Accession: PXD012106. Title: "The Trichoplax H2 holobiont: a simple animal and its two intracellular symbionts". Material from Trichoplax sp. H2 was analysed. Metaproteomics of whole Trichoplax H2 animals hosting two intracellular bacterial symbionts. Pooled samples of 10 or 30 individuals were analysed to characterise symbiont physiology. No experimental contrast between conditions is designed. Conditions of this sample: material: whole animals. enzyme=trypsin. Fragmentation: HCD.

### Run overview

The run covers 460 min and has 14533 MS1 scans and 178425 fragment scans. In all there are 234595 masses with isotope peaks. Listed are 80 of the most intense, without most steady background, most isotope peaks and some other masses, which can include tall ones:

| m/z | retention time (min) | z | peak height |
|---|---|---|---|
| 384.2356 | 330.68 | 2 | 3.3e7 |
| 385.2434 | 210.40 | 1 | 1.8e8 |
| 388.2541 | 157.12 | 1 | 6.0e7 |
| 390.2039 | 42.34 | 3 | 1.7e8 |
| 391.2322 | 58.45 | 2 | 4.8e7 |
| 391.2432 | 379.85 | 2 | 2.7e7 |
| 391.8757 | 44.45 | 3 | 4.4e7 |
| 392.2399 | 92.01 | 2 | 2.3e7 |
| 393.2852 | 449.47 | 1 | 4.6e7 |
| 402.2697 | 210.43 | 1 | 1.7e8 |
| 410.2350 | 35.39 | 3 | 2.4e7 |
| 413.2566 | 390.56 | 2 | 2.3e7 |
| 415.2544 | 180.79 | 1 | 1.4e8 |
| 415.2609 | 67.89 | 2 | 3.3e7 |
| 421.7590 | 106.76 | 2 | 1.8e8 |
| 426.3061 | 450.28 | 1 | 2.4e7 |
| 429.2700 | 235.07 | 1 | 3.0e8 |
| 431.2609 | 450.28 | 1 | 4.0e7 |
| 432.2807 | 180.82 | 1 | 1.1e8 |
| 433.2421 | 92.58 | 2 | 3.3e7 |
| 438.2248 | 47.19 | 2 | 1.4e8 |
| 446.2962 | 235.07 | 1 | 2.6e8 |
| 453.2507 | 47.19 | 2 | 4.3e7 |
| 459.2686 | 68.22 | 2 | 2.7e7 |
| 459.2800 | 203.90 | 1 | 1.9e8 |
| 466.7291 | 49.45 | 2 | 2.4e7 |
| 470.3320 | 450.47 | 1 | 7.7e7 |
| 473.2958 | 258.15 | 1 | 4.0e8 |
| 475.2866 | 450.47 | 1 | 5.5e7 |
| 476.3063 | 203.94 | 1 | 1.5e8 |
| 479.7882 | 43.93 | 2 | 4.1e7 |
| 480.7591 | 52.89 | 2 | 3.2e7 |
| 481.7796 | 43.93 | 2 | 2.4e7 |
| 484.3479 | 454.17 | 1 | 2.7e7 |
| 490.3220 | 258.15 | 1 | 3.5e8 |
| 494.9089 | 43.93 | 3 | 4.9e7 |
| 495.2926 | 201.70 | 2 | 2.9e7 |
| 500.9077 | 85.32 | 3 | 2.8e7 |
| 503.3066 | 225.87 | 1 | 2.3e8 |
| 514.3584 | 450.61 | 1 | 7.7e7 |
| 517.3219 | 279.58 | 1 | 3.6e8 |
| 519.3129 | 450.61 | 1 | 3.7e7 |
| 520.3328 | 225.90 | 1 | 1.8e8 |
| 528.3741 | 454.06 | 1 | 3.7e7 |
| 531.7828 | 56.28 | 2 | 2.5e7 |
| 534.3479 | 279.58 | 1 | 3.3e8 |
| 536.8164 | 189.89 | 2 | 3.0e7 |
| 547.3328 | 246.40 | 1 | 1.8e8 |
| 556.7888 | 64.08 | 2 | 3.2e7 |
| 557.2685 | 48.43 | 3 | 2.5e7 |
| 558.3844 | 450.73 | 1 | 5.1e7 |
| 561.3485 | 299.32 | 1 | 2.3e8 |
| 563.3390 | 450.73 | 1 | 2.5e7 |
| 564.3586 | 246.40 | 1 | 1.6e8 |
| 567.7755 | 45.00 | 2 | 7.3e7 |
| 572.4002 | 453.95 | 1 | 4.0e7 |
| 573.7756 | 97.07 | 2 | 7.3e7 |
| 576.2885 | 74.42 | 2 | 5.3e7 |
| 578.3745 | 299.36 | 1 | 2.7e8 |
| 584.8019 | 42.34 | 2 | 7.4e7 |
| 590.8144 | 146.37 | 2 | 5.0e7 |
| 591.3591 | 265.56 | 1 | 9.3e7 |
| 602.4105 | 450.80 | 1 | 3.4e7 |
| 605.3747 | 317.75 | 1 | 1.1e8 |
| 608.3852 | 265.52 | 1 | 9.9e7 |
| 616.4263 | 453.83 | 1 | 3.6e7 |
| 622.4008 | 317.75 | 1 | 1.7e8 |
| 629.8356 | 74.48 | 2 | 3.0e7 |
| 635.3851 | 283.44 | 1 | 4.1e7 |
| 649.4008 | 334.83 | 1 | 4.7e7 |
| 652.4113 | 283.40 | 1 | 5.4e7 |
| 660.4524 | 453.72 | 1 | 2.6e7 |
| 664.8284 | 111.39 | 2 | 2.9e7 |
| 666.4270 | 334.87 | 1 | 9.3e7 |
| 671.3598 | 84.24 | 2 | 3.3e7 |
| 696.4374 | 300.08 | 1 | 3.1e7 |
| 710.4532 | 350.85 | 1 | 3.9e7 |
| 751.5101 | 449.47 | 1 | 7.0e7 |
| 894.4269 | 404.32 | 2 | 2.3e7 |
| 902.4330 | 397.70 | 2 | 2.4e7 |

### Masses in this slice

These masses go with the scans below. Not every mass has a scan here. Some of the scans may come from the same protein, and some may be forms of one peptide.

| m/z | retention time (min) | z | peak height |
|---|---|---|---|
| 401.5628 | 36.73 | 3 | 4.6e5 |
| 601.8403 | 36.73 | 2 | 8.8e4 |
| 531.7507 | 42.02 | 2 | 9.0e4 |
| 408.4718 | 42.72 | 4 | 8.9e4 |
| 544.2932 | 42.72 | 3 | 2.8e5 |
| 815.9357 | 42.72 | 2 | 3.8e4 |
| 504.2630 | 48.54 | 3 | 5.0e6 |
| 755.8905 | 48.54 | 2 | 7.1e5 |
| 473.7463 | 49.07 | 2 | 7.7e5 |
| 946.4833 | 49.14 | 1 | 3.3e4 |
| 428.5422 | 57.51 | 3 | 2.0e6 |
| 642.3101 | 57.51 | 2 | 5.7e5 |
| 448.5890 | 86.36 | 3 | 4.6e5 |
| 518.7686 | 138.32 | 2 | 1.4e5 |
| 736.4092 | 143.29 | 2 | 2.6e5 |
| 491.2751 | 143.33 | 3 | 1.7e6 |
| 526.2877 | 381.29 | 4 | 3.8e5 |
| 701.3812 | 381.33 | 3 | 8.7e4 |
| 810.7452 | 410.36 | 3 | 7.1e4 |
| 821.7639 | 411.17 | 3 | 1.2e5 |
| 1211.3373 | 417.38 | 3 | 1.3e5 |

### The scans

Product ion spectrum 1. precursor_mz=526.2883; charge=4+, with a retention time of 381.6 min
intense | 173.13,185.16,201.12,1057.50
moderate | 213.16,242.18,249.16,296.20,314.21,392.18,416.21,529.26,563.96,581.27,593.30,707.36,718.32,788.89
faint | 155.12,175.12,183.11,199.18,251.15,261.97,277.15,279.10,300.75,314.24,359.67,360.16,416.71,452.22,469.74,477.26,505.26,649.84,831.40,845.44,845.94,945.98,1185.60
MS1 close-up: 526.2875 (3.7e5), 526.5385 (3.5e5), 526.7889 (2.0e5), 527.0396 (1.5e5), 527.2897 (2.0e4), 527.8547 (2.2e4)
Call: VLSLLYDIKPELHENYR
Estimated probability: 0.99
From: V-type proton ATPase subunit G (TRIADDRAFT_63629, B3RND3, Trichoplax adhaerens)
Annotation:
- y1, 175.12
- y3, 452.22
- y4, 581.27
- y5, 718.32
- y5^2, 359.67
- y6, 831.40
- y6^2, 416.21
- y8, 1057.50
- y8^2, 529.26
- y9, 1185.60
- y9^2, 593.30
- y10^2, 649.84
- y11^2, 707.36
- y12^2, 788.89
- y13^2, 845.44
- y13^3, 563.96
- b2, 213.16
- a2, 185.16
- LS-28 internal, 173.13
- LS-18 internal, 183.11
- LS internal, 201.12
- IK internal, 242.18
- LY-28 internal, 249.16
- LH internal, 251.15
- LY internal, 277.15
- YD internal, 279.10
- LSL-18 internal, 296.20
- LSL internal, 314.21
- LYD internal, 392.18
- LLYD internal, 505.26
- y13^2 isotope, 845.94

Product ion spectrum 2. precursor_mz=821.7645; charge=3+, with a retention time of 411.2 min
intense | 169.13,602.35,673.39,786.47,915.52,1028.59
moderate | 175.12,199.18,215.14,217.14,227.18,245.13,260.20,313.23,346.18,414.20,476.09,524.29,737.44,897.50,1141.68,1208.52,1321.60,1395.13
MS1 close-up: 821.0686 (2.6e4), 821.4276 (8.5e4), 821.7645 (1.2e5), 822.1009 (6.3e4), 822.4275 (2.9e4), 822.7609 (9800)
Call: IMTSASGQTSDEIILELADNILK as its M+1 isotope
Estimated probability: 0.90
From: AAA+ ATPase domain-containing protein (TRIADDRAFT_18356, B3RI91, Trichoplax adhaerens)
Annotation:
- y2, 260.20
- y5, 602.35
- y6, 673.39
- y7, 786.47
- y8, 915.52
- y9, 1028.59
- y10, 1141.68
- b2, 245.13
- b3, 346.18
- b12, 1208.52
- b13, 1321.60
- y8-18, 897.50
- a2, 217.14
- II-28 internal, 199.18
- II internal, 227.18
- LADN internal, 414.20

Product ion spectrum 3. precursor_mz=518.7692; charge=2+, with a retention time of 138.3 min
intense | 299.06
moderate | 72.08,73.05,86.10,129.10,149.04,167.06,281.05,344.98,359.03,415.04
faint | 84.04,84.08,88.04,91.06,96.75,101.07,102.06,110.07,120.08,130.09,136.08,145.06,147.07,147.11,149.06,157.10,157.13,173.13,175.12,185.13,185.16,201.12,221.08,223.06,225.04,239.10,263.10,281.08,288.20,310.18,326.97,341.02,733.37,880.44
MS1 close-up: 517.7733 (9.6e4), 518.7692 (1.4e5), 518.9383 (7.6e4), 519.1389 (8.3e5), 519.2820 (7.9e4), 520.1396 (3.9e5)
Call: GVFDVPSTSK
Estimated probability: 0.90
From: Probable imidazolonepropionase (TRIADDRAFT_38096, B3S579, Trichoplax adhaerens)
Annotation:
- y1, 147.11
- y7, 733.37
- y8, 880.44
- b2, 157.10
- y1-17, 130.09
- a2, 129.10
- immonium V, 72.08
- immonium K-17, 84.08
- immonium D, 88.04
- immonium F, 120.08

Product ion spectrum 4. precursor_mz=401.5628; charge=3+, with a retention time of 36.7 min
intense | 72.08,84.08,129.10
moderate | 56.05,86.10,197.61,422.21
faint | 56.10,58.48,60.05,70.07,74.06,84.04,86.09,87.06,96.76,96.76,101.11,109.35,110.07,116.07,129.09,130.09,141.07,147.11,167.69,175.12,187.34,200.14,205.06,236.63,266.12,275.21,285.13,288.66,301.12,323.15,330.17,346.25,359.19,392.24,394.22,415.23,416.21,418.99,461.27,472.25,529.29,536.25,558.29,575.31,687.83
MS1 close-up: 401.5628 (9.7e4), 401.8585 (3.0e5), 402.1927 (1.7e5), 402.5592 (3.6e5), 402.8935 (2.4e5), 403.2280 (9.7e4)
Call: KASELVNDAKK
Estimated probability: 0.99
From: V-type proton ATPase subunit G (TRIADDRAFT_63629, B3RND3, Trichoplax adhaerens)
Annotation:
- y1, 147.11
- y1^2, 74.06
- y2, 275.21
- y3, 346.25
- y4, 461.27
- y5, 575.31
- b2, 200.14
- b4, 416.21
- b5, 529.29
- y1-18, 129.10
- y1-17, 130.09
- y5-17, 558.29
- a1, 101.11
- NDA internal, 301.12
- SEL internal, 330.17
- immonium S, 60.05
- immonium V, 72.08
- immonium E-18, 84.04
- immonium K-17, 84.08
- immonium L/I, 86.10
- immonium N, 87.06

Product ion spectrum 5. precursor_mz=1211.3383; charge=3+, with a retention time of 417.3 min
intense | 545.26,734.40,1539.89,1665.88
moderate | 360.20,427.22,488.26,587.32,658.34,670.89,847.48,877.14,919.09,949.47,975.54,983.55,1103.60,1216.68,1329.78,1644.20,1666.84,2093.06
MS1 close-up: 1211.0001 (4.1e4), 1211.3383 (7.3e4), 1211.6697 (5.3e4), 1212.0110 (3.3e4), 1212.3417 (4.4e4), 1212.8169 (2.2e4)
Call: IGKPVLLEEVEETLDPSLEPILLQQIFVQQGR as its M+1 isotope
Estimated probability: 0.90
From: AAA+ ATPase domain-containing protein (TRIADDRAFT_18356, B3RI91, Trichoplax adhaerens)
Annotation:
- y3, 360.20
- y4, 488.26
- y5, 587.32
- y6, 734.40
- y7, 847.48
- y8, 975.54
- y9, 1103.60
- y10, 1216.68
- y11, 1329.78
- y13, 1539.89
- y17^2, 983.55
- b15, 1665.88
- TLDP internal, 427.22

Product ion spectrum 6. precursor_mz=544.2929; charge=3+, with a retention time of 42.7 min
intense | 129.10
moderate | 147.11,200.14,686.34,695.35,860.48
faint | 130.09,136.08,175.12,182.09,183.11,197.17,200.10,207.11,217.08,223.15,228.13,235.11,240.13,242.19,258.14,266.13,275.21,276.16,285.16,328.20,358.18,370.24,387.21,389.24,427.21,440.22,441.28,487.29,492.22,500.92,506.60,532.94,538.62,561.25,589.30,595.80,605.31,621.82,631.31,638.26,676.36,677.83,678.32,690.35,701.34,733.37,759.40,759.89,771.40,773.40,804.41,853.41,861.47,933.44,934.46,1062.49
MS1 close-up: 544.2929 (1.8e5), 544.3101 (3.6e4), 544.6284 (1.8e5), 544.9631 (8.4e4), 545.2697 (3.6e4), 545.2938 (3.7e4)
Call: LKQAKEEAQSEIEK
Estimated probability: 0.99
From: V-type proton ATPase subunit G (TRIADDRAFT_63629, B3RND3, Trichoplax adhaerens)
Annotation:
- y1, 147.11
- y2, 276.16
- y3, 389.24
- y5, 605.31
- y6, 733.37
- y7, 804.41
- y8, 933.44
- y9, 1062.49
- y10^2, 595.80
- y11^2, 631.31
- y12^2, 695.35
- y13^2, 759.40
- y13^3, 506.60
- b2, 242.19
- b3, 370.24
- b4, 441.28
- b11^2, 621.82
- y1-18, 129.10
- y1-17, 130.09
- y2-18, 258.14
- y6-18^2, 358.18
- y12-18^2, 686.34
- parent-17^3, 538.62
- KQA internal, 328.20
- y13^2 isotope, 759.89

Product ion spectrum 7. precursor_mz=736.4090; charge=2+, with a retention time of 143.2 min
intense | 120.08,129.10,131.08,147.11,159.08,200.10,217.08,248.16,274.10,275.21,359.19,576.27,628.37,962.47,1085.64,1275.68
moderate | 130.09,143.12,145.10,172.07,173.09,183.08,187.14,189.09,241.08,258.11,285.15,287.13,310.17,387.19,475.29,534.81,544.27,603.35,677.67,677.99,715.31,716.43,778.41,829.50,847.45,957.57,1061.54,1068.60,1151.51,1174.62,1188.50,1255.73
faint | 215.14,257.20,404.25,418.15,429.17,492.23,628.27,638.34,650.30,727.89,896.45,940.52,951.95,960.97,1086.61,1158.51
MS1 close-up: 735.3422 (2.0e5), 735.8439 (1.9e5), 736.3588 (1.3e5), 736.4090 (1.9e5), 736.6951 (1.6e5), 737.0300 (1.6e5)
Call: SEGIQQLLQAEKK
Estimated probability: 0.99
From: V-type proton ATPase subunit G (TRIADDRAFT_63629, B3RND3, Trichoplax adhaerens)
Annotation:
- y1, 147.11
- y2, 275.21
- y3, 404.25
- y4, 475.29
- y5, 603.35
- y6, 716.43
- y7, 829.50
- y8, 957.57
- y9, 1085.64
- y11, 1255.73
- y11^2, 628.37
- b2, 217.08
- b3, 274.10
- b4, 387.19
- y1-18, 129.10
- y1-17, 130.09
- y2-18, 257.20
- y9-17, 1068.60
- y9-17^2, 534.81
- a2, 189.09
- a4, 359.19
- parent-17^2, 727.89

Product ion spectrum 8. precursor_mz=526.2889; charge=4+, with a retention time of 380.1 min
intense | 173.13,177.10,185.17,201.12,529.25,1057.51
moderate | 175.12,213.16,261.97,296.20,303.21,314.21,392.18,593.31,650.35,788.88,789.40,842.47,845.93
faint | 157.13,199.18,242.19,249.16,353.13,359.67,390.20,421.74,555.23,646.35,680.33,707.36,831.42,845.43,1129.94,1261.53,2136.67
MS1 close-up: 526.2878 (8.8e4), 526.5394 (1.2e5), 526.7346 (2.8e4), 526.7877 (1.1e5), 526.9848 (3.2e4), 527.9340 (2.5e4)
The same precursor as scan 1, but 2 min earlier. The peaks in common include scan 1's y1, y5^2, y8, y8^2, y9^2, y11^2, y12^2 and y13^2.
Call: VLSLLYDIKPELHENYR
Estimated probability: 0.99
From: V-type proton ATPase subunit G (TRIADDRAFT_63629, B3RND3, Trichoplax adhaerens)
Annotation:
- y1, 175.12
- y5^2, 359.67
- y6, 831.42
- y8, 1057.51
- y8^2, 529.25
- y9^2, 593.31
- y11^2, 707.36
- y12^2, 788.88
- y13^2, 845.43
- b2, 213.16
- a2, 185.17
- LSL-18 internal, 296.20
- LSL internal, 314.21
- LYD internal, 392.18

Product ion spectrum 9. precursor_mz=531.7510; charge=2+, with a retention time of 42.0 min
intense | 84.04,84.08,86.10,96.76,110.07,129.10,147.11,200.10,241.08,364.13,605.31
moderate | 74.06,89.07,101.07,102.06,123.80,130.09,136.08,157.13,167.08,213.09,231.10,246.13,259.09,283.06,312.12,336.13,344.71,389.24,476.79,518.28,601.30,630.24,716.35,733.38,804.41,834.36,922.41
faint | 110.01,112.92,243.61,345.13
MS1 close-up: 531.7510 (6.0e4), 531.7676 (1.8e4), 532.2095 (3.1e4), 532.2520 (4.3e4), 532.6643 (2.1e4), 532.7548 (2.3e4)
Against scan 6, the neutral mass is about 568.37 Da lighter. The peaks in common include scan 6's y1, y3, y5, y6 and y7.
Call: EEAQSEIEK
Estimated probability: 0.99
From: V-type proton ATPase subunit G (TRIADDRAFT_63629, B3RND3, Trichoplax adhaerens)
Annotation:
- y1, 147.11
- y3, 389.24
- y4, 518.28
- y5, 605.31
- y6, 733.38
- y7, 804.41
- b2, 259.09
- y1-18, 129.10
- y1-17, 130.09
- y6-17, 716.35
- b2-18, 241.08
- b3-18, 312.12
- a1, 102.06
- a2, 231.10
- immonium E-18, 84.04
- immonium K-17, 84.08
- immonium L/I, 86.10
- immonium Q, 101.07

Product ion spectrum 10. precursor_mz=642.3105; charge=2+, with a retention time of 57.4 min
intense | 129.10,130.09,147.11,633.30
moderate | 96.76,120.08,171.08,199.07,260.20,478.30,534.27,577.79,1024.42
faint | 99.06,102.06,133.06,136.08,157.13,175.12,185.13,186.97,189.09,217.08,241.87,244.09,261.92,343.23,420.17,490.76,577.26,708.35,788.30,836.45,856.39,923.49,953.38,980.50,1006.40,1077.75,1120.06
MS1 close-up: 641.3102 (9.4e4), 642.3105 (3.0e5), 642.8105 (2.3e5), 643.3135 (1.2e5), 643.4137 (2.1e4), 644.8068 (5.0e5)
Call: ESSGSKDDFAIK
Estimated probability: 0.99
From: V-type proton ATPase subunit G (TRIADDRAFT_63629, B3RND3, Trichoplax adhaerens)
Annotation:
- y1, 147.11
- y2, 260.20
- y4, 478.30
- y6, 708.35
- y7, 836.45
- y8, 923.49
- y9, 980.50
- y9^2, 490.76
- y10^2, 534.27
- y11^2, 577.79
- b2, 217.08
- b9, 953.38
- b10, 1024.42
- y1-18, 129.10
- y1-17, 130.09
- b2-18, 199.07
- b8-18, 788.30
- b10-18, 1006.40
- a1, 102.06
- a2, 189.09
- parent-18^2, 633.30
- AI-28 internal, 157.13
- AI internal, 185.13
- immonium F, 120.08

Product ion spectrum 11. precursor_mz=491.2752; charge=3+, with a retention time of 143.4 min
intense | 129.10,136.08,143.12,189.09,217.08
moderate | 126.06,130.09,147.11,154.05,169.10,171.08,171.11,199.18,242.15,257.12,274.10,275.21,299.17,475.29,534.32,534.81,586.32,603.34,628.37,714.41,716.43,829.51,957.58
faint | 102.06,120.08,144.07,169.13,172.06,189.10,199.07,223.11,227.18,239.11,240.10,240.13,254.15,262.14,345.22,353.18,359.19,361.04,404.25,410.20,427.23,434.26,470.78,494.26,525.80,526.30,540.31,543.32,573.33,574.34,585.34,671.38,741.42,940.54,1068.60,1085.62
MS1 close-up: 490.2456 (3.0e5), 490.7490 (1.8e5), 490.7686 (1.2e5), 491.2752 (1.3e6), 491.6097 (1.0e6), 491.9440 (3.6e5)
The same neutral mass as scan 7, at another charge and at about the same time. Recurring here: scan 7's y3, y4, y5, y6, y7, y8, y9 and y11^2.
Call: SEGIQQLLQAEKK
Estimated probability: 0.99
From: V-type proton ATPase subunit G (TRIADDRAFT_63629, B3RND3, Trichoplax adhaerens)
Annotation:
- y1, 147.11
- y2, 275.21
- y3, 404.25
- y4, 475.29
- y5, 603.34
- y6, 716.43
- y7, 829.51
- y8, 957.58
- y9, 1085.62
- y9^2, 543.32
- y11^2, 628.37
- b2, 217.08
- b3, 274.10
- y1-18, 129.10
- y1-17, 130.09
- y5-18, 585.34
- y5-17, 586.32
- y8-17, 940.54
- y8-17^2, 470.78
- y9-17, 1068.60
- y9-18^2, 534.32
- y9-17^2, 534.81
- b2-18, 199.07
- a2, 189.09
- GI-28 internal, 143.12
- GI internal, 171.11
- LL-28 internal, 199.18
- LL internal, 227.18
- IQ internal, 242.15
- QQ internal, 257.12
- GIQ internal, 299.17
- GIQQ internal, 427.23
- immonium E, 102.06

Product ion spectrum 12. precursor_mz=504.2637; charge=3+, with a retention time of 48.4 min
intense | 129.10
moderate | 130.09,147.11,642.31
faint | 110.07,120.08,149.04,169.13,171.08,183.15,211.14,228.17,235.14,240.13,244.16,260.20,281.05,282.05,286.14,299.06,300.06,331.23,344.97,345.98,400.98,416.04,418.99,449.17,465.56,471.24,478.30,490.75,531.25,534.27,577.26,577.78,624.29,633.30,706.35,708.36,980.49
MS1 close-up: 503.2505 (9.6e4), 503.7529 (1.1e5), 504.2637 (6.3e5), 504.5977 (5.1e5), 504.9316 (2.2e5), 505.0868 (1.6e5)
Against scan 10, the neutral mass is about 227.16 Da heavier. Recurring here: scan 10's y1, y2, y4, y6, y9, y9^2, y10^2 and y11^2.
Call: VKESSGSKDDFAIK
Estimated probability: 0.99
From: V-type proton ATPase subunit G (TRIADDRAFT_63629, B3RND3, Trichoplax adhaerens)
Annotation:
- y1, 147.11
- y2, 260.20
- y3, 331.23
- y4, 478.30
- y6, 708.36
- y9, 980.49
- y9^2, 490.75
- y10^2, 534.27
- y11^2, 577.78
- y12^2, 642.31
- y13^2, 706.35
- y13^3, 471.24
- b2, 228.17
- y1-18, 129.10
- y1-17, 130.09
- y12-18^2, 633.30
- b2-17, 211.14
- b6-17^2, 286.14
- DDFA internal, 449.17
- immonium F, 120.08

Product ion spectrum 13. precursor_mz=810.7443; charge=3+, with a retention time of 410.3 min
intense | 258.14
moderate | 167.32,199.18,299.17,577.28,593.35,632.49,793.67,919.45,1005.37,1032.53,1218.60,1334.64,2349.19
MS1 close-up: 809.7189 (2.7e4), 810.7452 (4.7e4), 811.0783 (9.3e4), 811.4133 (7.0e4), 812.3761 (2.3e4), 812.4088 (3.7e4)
Call: SGLIEWINALDGEITLEEHYK
Estimated probability: 0.60
From: Exocyst complex component 7 (TRIADDRAFT_53055, B3RN65, Trichoplax adhaerens), if the peptide is right
Annotation:
- y7, 919.45
- y8, 1032.53
- y10, 1218.60
- b3, 258.14

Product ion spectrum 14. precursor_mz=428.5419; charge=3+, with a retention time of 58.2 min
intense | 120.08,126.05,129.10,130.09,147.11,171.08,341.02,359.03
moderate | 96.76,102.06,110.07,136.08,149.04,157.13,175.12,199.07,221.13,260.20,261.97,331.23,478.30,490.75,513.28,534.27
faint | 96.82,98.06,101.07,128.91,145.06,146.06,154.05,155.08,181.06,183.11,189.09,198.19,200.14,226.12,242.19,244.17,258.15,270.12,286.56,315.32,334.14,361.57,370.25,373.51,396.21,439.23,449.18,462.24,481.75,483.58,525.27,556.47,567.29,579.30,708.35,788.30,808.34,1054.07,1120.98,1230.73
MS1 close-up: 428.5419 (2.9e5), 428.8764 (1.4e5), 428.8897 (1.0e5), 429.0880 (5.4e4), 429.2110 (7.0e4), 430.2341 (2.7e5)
Same neutral mass as scan 10, at another charge. Shared peaks include that scan's y1, y2, y4, y6, y9^2 and y10^2.
Call: ESSGSKDDFAIK
Estimated probability: 0.99
From: V-type proton ATPase subunit G (TRIADDRAFT_63629, B3RND3, Trichoplax adhaerens)
Annotation:
- y1, 147.11
- y2, 260.20
- y3, 331.23
- y4, 478.30
- y6, 708.35
- y8^2, 462.24
- y9^2, 490.75
- y10^2, 534.27
- y1-18, 129.10
- y1-17, 130.09
- y2-18, 242.19
- y9-18^2, 481.75
- y10-18^2, 525.27
- b2-18, 199.07
- b8-18, 788.30
- a1, 102.06
- a2, 189.09
- DFA internal, 334.14
- immonium F, 120.08

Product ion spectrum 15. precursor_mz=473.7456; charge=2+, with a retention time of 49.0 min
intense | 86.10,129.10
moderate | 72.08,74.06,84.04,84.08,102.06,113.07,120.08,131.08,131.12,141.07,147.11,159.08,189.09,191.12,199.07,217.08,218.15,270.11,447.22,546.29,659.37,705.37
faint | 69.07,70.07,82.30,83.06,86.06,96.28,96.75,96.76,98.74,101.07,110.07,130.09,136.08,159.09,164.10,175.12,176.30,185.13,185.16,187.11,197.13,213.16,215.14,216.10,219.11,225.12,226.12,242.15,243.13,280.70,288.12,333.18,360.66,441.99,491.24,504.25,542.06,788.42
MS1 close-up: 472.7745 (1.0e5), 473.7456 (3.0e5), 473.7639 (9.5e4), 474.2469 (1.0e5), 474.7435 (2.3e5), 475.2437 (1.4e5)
Call: ASELVNDAK
Estimated probability: 0.99
From: V-type proton ATPase subunit G (TRIADDRAFT_63629, B3RND3, Trichoplax adhaerens)
Annotation:
- y1, 147.11
- y2, 218.15
- y3, 333.18
- y4, 447.22
- y5, 546.29
- y6, 659.37
- y7, 788.42
- b2, 159.08
- b3, 288.12
- y1-18, 129.10
- y1-17, 130.09
- b2-18, 141.07
- b3-18, 270.11
- a2, 131.08
- LV-28 internal, 185.16
- SE-28 internal, 189.09
- SE-18 internal, 199.07
- LV internal, 213.16
- EL-28 internal, 215.14
- SE internal, 217.08
- EL-18 internal, 225.12
- EL internal, 243.13
- immonium V, 72.08
- immonium E-18, 84.04
- immonium K-17, 84.08
- immonium L/I, 86.10
- immonium E, 102.06

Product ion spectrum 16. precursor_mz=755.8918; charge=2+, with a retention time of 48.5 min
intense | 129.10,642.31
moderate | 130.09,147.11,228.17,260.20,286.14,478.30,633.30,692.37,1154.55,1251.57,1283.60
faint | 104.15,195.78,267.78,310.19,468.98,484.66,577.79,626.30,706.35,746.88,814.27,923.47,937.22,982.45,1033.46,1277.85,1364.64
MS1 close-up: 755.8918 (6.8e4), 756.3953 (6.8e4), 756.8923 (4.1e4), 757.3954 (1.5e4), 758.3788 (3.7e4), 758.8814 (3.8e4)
Same neutral mass as scan 12, at another charge and at about the same time. Recurring here: scan 12's b2, y1, y2, y4, y11^2, y12^2 and y13^2.
Call: VKESSGSKDDFAIK
Estimated probability: 0.99
From: V-type proton ATPase subunit G (TRIADDRAFT_63629, B3RND3, Trichoplax adhaerens)
Annotation:
- y1, 147.11
- y2, 260.20
- y4, 478.30
- y8, 923.47
- y11, 1154.55
- y11^2, 577.79
- y12, 1283.60
- y12^2, 642.31
- y13^2, 706.35
- b2, 228.17
- b10, 1033.46
- b12, 1251.57
- b12^2, 626.30
- y1-18, 129.10
- y1-17, 130.09
- y12-18^2, 633.30
- parent-18^2, 746.88

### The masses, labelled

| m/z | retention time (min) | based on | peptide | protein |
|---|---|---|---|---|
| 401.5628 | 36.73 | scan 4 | KASELVNDAKK | V-type proton ATPase subunit G (B3RND3) |
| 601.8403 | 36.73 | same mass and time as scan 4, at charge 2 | KASELVNDAKK | V-type proton ATPase subunit G (B3RND3) |
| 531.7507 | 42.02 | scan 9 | EEAQSEIEK | V-type proton ATPase subunit G (B3RND3) |
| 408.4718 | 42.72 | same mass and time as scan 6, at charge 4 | LKQAKEEAQSEIEK | V-type proton ATPase subunit G (B3RND3) |
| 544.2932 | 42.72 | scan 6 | LKQAKEEAQSEIEK | V-type proton ATPase subunit G (B3RND3) |
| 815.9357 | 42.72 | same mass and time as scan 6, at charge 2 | LKQAKEEAQSEIEK | V-type proton ATPase subunit G (B3RND3) |
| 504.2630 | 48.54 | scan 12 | VKESSGSKDDFAIK | V-type proton ATPase subunit G (B3RND3) |
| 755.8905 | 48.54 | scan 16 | VKESSGSKDDFAIK | V-type proton ATPase subunit G (B3RND3) |
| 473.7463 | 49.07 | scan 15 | ASELVNDAK | V-type proton ATPase subunit G (B3RND3) |
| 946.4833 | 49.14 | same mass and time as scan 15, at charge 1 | ASELVNDAK | V-type proton ATPase subunit G (B3RND3) |
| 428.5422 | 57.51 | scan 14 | ESSGSKDDFAIK | V-type proton ATPase subunit G (B3RND3) |
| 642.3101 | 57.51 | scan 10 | ESSGSKDDFAIK | V-type proton ATPase subunit G (B3RND3) |
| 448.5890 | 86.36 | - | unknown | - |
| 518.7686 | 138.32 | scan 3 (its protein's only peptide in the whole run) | GVFDVPSTSK | Probable imidazolonepropionase (B3S579) (rests on one peptide) |
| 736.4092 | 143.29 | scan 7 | SEGIQQLLQAEKK | V-type proton ATPase subunit G (B3RND3) |
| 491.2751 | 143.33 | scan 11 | SEGIQQLLQAEKK | V-type proton ATPase subunit G (B3RND3) |
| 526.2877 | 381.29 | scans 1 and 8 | VLSLLYDIKPELHENYR | V-type proton ATPase subunit G (B3RND3) |
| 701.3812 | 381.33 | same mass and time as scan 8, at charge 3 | VLSLLYDIKPELHENYR | V-type proton ATPase subunit G (B3RND3) |
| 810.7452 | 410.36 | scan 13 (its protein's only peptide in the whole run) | SGLIEWINALDGEITLEEHYK (uncertain) | Exocyst complex component 7 (B3RN65), if the peptide is right (rests on one peptide) |
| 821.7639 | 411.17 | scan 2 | IMTSASGQTSDEIILELADNILK as its M+1 isotope | AAA+ ATPase domain-containing protein (B3RI91) |
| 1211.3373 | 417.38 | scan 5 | IGKPVLLEEVEETLDPSLEPILLQQIFVQQGR as its M+1 isotope | AAA+ ATPase domain-containing protein (B3RI91) |

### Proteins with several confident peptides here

- Scans 1, 4, 6, 7, 8, 9, 10, 11, 12, 14, 15 and 16: 8 peptides of V-type proton ATPase subunit G (TRIADDRAFT_63629, B3RND3, Trichoplax adhaerens). These scans cover residues 5-27, 33-46, 59-72 and 99-115 of its 117 residues.
- Scans 2 and 5: 2 peptides of AAA+ ATPase domain-containing protein (TRIADDRAFT_18356, B3RI91, Trichoplax adhaerens). These scans cover residues 2939-2970 and 3675-3697 of its 3984 residues.